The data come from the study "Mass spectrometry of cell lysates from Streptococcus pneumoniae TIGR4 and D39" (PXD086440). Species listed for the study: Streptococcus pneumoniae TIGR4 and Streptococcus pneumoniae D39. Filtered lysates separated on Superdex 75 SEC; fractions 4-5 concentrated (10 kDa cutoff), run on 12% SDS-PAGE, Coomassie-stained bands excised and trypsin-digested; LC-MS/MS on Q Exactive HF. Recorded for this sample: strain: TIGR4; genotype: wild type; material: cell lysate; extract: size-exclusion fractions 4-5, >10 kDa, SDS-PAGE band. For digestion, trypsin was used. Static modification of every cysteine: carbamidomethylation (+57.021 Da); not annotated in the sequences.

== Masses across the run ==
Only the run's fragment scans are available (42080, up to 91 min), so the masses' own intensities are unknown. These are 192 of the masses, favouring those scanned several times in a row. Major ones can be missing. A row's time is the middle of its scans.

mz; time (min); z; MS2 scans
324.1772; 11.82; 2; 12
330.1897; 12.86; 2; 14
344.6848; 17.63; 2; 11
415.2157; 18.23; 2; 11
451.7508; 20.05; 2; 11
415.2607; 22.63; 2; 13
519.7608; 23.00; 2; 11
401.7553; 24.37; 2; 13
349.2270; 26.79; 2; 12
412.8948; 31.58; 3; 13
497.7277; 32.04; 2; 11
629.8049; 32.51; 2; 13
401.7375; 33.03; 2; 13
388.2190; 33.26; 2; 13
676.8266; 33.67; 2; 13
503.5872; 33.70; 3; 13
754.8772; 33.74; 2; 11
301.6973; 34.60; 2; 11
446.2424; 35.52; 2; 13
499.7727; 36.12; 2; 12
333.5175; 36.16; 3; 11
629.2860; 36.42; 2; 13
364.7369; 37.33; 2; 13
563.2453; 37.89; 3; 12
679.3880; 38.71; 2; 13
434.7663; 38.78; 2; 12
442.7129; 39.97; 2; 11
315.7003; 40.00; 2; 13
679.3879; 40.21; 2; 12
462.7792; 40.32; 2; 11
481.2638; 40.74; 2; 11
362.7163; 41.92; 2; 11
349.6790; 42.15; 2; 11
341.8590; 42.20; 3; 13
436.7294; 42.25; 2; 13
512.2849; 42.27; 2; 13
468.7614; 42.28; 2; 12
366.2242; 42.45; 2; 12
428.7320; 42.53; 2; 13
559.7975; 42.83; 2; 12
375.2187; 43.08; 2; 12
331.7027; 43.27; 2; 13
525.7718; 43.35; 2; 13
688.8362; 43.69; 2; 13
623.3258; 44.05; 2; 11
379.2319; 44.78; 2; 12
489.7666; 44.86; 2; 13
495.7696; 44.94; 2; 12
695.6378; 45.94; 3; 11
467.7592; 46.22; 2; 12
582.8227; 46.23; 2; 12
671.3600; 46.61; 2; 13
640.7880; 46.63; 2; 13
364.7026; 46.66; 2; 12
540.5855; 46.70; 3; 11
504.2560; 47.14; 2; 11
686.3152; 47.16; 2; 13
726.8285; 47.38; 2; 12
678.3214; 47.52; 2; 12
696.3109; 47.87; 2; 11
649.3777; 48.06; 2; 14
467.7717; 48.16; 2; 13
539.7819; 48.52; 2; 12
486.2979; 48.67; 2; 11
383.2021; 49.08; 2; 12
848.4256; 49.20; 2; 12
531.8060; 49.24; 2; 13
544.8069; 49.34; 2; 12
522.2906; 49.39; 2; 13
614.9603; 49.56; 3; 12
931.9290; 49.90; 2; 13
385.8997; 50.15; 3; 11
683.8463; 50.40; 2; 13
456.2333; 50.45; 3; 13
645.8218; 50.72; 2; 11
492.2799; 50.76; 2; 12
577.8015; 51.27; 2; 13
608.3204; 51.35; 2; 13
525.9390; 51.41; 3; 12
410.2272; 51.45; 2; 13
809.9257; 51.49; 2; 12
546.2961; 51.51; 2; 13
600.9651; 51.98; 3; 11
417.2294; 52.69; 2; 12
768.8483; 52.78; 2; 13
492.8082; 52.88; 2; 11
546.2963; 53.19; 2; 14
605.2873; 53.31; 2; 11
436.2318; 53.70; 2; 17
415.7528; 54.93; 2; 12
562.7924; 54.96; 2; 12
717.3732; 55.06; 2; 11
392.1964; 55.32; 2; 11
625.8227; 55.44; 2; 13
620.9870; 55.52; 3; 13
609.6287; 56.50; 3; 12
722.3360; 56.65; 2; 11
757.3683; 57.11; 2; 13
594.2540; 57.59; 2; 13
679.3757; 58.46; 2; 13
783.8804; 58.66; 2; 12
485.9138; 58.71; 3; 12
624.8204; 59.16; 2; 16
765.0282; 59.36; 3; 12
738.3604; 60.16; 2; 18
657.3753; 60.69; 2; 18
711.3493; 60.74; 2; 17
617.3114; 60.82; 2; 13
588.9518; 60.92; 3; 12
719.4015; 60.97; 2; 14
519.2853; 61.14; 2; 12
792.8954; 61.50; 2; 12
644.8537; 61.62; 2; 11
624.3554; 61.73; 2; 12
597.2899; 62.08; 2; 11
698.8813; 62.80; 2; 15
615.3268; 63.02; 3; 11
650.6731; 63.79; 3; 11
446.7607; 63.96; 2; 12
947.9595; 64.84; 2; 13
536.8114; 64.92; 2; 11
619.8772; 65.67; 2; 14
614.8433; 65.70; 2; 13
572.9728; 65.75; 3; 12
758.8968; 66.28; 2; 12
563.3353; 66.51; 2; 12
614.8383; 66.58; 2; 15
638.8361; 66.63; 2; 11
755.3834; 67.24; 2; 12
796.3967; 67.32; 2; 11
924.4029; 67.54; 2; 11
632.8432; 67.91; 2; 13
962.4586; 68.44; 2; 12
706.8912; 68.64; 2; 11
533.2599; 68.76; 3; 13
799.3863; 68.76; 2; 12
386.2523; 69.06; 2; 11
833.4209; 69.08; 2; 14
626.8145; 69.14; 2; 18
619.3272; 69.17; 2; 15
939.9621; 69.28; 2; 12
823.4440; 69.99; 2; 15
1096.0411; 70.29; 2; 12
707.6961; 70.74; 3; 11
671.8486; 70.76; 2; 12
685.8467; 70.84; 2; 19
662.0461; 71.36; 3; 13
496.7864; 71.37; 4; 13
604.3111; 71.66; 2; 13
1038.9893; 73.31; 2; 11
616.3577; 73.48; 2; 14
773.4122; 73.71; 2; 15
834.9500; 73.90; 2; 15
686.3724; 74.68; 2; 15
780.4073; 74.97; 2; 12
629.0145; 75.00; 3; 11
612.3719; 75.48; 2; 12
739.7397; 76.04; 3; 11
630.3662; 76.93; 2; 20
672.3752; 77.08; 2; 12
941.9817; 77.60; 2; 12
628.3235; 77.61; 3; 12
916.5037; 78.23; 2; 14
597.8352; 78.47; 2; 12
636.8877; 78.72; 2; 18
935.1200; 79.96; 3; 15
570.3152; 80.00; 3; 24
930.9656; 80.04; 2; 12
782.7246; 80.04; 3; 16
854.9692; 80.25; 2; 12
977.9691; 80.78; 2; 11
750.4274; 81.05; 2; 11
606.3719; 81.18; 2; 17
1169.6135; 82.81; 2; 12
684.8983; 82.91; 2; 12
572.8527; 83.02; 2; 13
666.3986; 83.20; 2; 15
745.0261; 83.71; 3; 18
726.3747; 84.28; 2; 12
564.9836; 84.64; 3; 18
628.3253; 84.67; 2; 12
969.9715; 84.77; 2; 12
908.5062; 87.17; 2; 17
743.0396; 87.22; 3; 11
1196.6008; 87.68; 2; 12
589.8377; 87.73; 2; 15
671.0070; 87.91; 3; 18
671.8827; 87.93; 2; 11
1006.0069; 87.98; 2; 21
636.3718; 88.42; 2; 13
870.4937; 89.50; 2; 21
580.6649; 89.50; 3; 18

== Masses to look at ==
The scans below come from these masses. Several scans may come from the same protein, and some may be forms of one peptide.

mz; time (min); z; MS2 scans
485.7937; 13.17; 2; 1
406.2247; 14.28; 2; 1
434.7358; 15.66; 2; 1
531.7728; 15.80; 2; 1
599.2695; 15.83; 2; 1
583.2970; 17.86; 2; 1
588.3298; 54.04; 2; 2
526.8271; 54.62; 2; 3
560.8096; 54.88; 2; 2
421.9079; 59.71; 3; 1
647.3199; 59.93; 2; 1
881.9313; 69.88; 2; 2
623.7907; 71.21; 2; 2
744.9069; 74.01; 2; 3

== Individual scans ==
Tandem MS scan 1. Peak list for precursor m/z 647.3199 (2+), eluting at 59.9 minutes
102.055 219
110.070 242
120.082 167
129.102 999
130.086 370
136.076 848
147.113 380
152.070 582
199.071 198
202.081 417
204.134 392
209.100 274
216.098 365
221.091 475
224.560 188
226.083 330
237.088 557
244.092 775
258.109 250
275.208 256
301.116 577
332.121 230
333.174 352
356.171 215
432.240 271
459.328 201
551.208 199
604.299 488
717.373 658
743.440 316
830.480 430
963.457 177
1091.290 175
Explained peaks: 147.113 [y1 +K] | 204.134 [y2 +G] | 333.174 [y3 +E] | 432.240 [y4 +V] | 604.299 [y6 +GD] | 717.373 [y7 +I] | 244.092 [b2 +NE] | 301.116 [b3 +G] | 129.102 [y1-18] | 130.086 [y1-17] | 226.083 [b2-18] | 216.098 [a2] | 221.091 [int(GY)] | 102.055 [imm E] | 136.076 [imm Y]
Candidate: NEGYIIGDVEGK (confidence 0.99)
Source protein: Putative ribose-phosphate pyrophosphokinase 2 (prs2, P65241)

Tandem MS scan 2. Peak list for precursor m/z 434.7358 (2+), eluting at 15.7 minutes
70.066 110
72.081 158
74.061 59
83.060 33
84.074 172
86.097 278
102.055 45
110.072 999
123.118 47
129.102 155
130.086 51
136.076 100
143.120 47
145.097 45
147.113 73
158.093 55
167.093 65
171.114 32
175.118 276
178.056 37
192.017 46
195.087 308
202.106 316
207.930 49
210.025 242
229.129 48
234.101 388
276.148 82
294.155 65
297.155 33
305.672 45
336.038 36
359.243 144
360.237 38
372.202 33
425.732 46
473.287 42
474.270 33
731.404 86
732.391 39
Explained peaks: 175.118 [y1 +R] | 359.243 [y3 +LA] | 474.270 [y4 +D] | 731.404 [y7 +GVT] | 195.087 [b2 +HG] | 294.155 [b3 +V] | 158.093 [y1-17] | 229.129 [y2-17] | 276.148 [b3-18] | 167.093 [a2] | 425.732 [precursor-18^2] | 72.081 [imm V] | 74.061 [imm T] | 86.097 [imm L/I] | 110.072 [imm H]
Candidate: HGVTDLAR (confidence 0.99)
Source protein: DNA polymerase III PolC-type (polC, Q04MH6)

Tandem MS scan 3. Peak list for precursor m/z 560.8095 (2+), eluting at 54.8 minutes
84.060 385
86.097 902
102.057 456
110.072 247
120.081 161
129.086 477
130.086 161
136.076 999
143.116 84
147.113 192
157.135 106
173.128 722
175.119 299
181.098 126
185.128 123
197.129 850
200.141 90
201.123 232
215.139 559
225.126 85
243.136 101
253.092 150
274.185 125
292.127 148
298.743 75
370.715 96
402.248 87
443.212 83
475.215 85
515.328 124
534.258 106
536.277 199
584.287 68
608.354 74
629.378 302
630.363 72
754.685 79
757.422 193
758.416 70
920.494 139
Explained peaks: 175.119 [y1 +R] | 274.185 [y2 +V] | 402.248 [y3 +Q] | 515.328 [y4 +L] | 629.378 [y5 +N] | 757.422 [y6 +Q] | 920.494 [y7 +Y] | 201.123 [b2 +SL] | 475.215 [b4-17] | 173.128 [a2] | 292.127 [int(YQ)] | 86.097 [imm L/I] | 136.076 [imm Y]
Candidate: SLYQNLQVR (confidence 0.99)
Source protein: DNA polymerase III PolC-type (polC, Q04MH6)

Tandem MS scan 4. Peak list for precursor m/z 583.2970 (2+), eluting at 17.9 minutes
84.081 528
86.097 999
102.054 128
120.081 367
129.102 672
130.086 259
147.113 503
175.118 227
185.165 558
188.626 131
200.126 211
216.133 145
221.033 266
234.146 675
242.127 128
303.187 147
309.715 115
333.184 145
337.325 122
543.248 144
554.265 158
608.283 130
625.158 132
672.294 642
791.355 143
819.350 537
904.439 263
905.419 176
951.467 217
Explained peaks: 147.113 [y1 +K] | 234.146 [y2 +S] | 543.248 [b5] | 672.294 [b6 +E] | 819.350 [b7 +F] | 129.102 [y1-18] | 130.086 [y1-17] | 216.133 [y2-18] | 84.081 [imm K-17] | 86.097 [imm L/I] | 102.054 [imm E] | 120.081 [imm F]
Candidate: AREEGEFLSK (confidence 0.99)
Source protein: DNA polymerase III PolC-type (polC, Q04MH6)

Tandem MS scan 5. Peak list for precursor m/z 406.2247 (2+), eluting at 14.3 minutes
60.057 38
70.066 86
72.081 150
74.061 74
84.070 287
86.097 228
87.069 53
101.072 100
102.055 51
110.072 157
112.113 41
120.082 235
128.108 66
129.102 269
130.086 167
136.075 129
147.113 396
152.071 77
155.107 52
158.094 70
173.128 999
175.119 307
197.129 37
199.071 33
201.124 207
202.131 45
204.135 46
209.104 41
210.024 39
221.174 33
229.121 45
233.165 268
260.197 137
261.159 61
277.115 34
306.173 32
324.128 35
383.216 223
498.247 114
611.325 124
Explained peaks: 175.119 [y1 +R] | 383.216 [y3 +AH] | 498.247 [y4 +D] | 611.325 [y5 +L] | 201.124 [b2 +TV] | 158.094 [y1-17] | 74.061 [a1] | 173.128 [a2] | 209.104 [int(AH)] | 229.121 [int(LD)] | 324.128 [int(DAH)] | 72.081 [imm V] | 86.097 [imm L/I] | 110.072 [imm H]
Candidate: TVLDAHR (confidence 0.60); or another sequence or form (confidence 0.40)
Source protein: DNA polymerase III PolC-type (polC, Q04MH6), if the peptide is right

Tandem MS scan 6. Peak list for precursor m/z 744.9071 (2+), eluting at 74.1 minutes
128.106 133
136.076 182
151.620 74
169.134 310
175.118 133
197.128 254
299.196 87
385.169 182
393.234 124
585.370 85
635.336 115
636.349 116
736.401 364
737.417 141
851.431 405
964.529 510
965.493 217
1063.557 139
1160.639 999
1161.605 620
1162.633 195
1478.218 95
Explained peaks: 175.118 [y1 +R] | 736.401 [y6] | 851.431 [y7 +D] | 1063.557 [y9 +VI] | 1160.639 [y10 +P]
Candidate: ISQPVIDTLEFAR (confidence 0.90)
Source protein: DNA polymerase III PolC-type (polC, Q04MH6)

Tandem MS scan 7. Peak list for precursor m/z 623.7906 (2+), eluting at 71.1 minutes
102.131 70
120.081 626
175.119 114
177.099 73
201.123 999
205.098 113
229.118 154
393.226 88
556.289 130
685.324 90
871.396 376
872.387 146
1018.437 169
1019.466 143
Explained peaks: 175.119 [y1 +R] | 393.226 [y3 +AF] | 556.289 [y4 +Y] | 871.396 [y7 +GEE] | 229.118 [b2 +DI] | 201.123 [a2] | 205.098 [int(FG)] | 120.081 [imm F]
Candidate: DIFGEEYAFR (confidence 0.99)
Source protein: DNA polymerase III PolC-type (polC, Q04MH6)

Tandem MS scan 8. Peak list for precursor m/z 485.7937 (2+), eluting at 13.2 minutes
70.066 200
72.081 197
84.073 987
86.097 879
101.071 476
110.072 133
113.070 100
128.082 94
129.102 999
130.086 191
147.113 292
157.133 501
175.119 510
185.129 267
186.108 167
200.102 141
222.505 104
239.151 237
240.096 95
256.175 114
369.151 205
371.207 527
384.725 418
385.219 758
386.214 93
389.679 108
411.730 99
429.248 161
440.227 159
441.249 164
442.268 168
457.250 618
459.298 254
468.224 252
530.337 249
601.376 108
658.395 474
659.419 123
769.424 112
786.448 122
Explained peaks: 175.119 [y1 +R] | 459.298 [y4 +GVK] | 530.337 [y5 +A] | 601.376 [y6 +A] | 658.395 [y7 +G] | 786.448 [y8 +Q] | 429.248 [y9^2 +A] | 185.129 [b2 +LA] | 441.249 [b5 +QGA] | 442.268 [y4-17] | 769.424 [y8-17] | 385.219 [y8-17^2] | 157.133 [a2] | 200.102 [int(AQ)] | 72.081 [imm V] | 86.097 [imm L/I] | 101.071 [imm Q]
Candidate: LAQGAAGVKR (confidence 0.99)
Source protein: DNA polymerase III PolC-type (polC, Q04MH6)

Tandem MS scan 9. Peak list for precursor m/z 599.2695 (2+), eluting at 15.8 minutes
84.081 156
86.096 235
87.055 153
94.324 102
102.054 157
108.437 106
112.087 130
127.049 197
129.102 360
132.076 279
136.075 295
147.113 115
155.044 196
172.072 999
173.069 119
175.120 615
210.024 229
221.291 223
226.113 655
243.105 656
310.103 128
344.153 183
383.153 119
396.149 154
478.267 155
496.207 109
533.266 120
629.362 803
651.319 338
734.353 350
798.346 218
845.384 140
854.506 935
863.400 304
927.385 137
Explained peaks: 175.120 [y1 +R] | 651.319 [y5] | 798.346 [y6 +M(ox)] | 927.385 [y7 +E] | 172.072 [b2 +GN] | 734.353 [y6-64] | 863.400 [y7-64] | 155.044 [b2-17] | 383.153 [b4-17] | 87.055 [imm N] | 102.054 [imm E] | 112.087 [imm R-17]
Candidate: GNVEM(ox)NNFTR (confidence 0.99)
Source protein: DNA polymerase III PolC-type (polC, Q04MH6)

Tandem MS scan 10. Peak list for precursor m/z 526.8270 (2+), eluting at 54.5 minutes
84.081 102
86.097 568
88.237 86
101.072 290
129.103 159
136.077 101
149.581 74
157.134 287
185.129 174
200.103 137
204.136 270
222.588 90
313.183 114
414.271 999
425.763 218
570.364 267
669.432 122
Explained peaks: 204.136 [y2 +GK] | 414.271 [y4 +PL] | 570.364 [y6 +GV] | 669.432 [y7 +V] | 185.129 [b2 +IA] | 129.103 [y1-18] | 157.134 [a2] | 200.103 [int(AQ)] | 84.081 [imm K-17] | 86.097 [imm L/I] | 101.072 [imm Q]
Candidate: IAQAVGVPLGK (confidence 0.99)
Source protein: Putative ribose-phosphate pyrophosphokinase 2 (prs2, P65241)

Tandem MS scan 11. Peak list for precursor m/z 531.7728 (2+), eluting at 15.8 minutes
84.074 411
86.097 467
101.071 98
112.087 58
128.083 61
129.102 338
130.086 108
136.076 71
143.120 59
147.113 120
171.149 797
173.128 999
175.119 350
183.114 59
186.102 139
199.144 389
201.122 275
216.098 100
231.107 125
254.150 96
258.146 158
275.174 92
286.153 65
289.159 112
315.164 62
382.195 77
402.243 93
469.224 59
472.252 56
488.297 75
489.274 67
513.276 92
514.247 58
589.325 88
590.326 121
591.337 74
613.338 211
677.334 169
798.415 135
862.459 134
Explained peaks: 175.119 [y1 +R] | 289.159 [y2 +N] | 402.243 [y3 +I] | 677.334 [y6 +GAM(ox)] | 201.122 [b2 +SL] | 258.146 [b3 +G] | 613.338 [y6-64] | 798.415 [y8-64] | 183.114 [b2-18] | 173.128 [a2] | 86.097 [imm L/I] | 101.071 [imm Q] | 112.087 [imm R-17]
Candidate: SLGQGAM(ox)INR (confidence 0.99)
Source protein: DNA polymerase III PolC-type (polC, Q04MH6)

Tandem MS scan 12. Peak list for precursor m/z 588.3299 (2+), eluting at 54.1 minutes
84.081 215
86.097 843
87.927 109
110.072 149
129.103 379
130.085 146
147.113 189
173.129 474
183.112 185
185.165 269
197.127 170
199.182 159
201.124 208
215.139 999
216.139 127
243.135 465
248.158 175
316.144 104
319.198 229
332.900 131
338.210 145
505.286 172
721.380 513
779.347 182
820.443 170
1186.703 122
Explained peaks: 147.113 [y1 +K] | 248.158 [y2 +T] | 319.198 [y3 +A] | 721.380 [y7] | 820.443 [y8 +V] | 243.135 [b2 +EI] | 129.103 [y1-18] | 130.085 [y1-17] | 338.210 [b3-18] | 215.139 [a2] | 173.129 [int(VT-28)] | 183.112 [int(VT-18)] | 201.124 [int(VT)] | 84.081 [imm K-17] | 86.097 [imm L/I]
Candidate: EILVTDSVATK (confidence 0.99)
Source protein: Putative ribose-phosphate pyrophosphokinase 2 (prs2, P65241)

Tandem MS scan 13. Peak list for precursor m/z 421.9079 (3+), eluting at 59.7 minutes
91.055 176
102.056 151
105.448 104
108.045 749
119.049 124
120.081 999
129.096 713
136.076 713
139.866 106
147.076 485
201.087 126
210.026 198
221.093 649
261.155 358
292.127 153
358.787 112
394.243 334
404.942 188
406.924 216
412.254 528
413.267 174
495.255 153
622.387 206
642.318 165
Explained peaks: 261.155 [y2 +NK] | 495.255 [y4 +AY] | 642.318 [y5 +F] | 412.254 [b4] | 622.387 [b6 +PL] | 394.243 [b4-18] | 120.081 [imm F] | 136.076 [imm Y]
Candidate: KPVSPLFAYNK (confidence 0.90)
Source protein: Putative ribose-phosphate pyrophosphokinase 2 (prs2, P65241)

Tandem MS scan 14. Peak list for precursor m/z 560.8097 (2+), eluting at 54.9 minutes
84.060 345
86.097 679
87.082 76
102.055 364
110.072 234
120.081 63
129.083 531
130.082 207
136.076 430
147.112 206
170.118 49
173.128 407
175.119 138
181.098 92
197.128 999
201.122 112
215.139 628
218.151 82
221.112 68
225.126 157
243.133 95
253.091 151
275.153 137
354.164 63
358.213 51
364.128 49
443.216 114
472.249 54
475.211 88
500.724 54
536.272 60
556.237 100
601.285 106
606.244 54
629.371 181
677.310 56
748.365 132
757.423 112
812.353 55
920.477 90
The same precursor as scan 3 and at about the same time. Shared peaks include that scan's b2, y1, y5, y6 and y7.
Explained peaks: 175.119 [y1 +R] | 629.371 [y5] | 757.423 [y6 +Q] | 920.477 [y7 +Y] | 201.122 [b2 +SL] | 475.211 [b4-17] | 173.128 [a2] | 86.097 [imm L/I] | 136.076 [imm Y]
Candidate: SLYQNLQVR (confidence 0.99)
Source protein: DNA polymerase III PolC-type (polC, Q04MH6)

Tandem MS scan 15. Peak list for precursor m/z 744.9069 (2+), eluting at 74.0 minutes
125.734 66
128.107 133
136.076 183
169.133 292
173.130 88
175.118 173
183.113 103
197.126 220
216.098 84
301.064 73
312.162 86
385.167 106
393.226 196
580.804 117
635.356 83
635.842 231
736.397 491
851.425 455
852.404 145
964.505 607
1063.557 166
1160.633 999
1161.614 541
The same precursor as scan 6 and at about the same time. The peaks in common include scan 6's y1, y6, y7, y9 and y10.
Explained peaks: 175.118 [y1 +R] | 393.226 [y3 +FA] | 635.356 [y5 +LE] | 736.397 [y6 +T] | 851.425 [y7 +D] | 964.505 [y8 +I] | 1063.557 [y9 +V] | 1160.633 [y10 +P] | 635.842 [y11-18^2] | 183.113 [b2-18] | 173.130 [a2] | 169.133 [int(PV-28)] | 197.126 [int(PV)] | 216.098 [int(SQ)]
Candidate: ISQPVIDTLEFAR (confidence 0.99)
Source protein: DNA polymerase III PolC-type (polC, Q04MH6)

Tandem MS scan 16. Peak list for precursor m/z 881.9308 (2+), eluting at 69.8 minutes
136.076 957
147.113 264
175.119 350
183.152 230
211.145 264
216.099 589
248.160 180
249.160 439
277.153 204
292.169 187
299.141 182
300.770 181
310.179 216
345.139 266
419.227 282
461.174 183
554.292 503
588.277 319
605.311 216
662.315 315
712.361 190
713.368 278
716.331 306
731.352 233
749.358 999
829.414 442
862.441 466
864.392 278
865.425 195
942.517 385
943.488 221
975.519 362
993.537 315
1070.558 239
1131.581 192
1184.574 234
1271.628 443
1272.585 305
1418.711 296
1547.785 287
Explained peaks: 175.119 [y1 +R] | 588.277 [y4 +SYY] | 716.331 [y5 +Q] | 829.414 [y6 +L] | 942.517 [y7 +L] | 1070.558 [y8 +Q] | 1271.628 [y10 +SN] | 1418.711 [y11 +F] | 216.099 [b2 +SQ] | 345.139 [b3 +E] | 136.076 [imm Y]
Candidate: SQEFSNQLLQSYYR (confidence 0.90)
Source protein: DNA polymerase III PolC-type (polC, Q04MH6)

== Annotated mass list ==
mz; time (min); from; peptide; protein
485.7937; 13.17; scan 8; LAQGAAGVKR; polC
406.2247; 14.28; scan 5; TVLDAHR (uncertain); polC, if the peptide is right
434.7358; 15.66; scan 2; HGVTDLAR; polC
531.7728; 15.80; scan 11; SLGQGAM(ox)INR; polC
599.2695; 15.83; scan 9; GNVEM(ox)NNFTR; polC
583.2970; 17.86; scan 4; AREEGEFLSK; polC
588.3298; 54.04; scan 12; EILVTDSVATK; prs2
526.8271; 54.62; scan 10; IAQAVGVPLGK; prs2
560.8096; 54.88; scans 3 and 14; SLYQNLQVR; polC
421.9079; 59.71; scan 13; KPVSPLFAYNK; prs2
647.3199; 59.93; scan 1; NEGYIIGDVEGK; prs2
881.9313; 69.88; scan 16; SQEFSNQLLQSYYR; polC
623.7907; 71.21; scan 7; DIFGEEYAFR; polC
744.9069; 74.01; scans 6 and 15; ISQPVIDTLEFAR; polC

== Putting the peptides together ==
- Scans 1, 10, 12 and 13: 4 peptides of Putative ribose-phosphate pyrophosphokinase 2 (prs2, P65241). These scans cover residues 22-32, 205-216, 270-280 and 307-317 of its 319 residues.
- Scans 2, 3, 4, 6, 7, 8, 9, 11, 14, 15 and 16: 9 peptides of DNA polymerase III PolC-type (polC, Q04MH6). These scans cover residues 82-95, 110-118, 302-311, 530-542, 592-599, 758-767, 999-1008, 1043-1052 and 1415-1424 of its 1463 residues. Scan 5 may belong here too.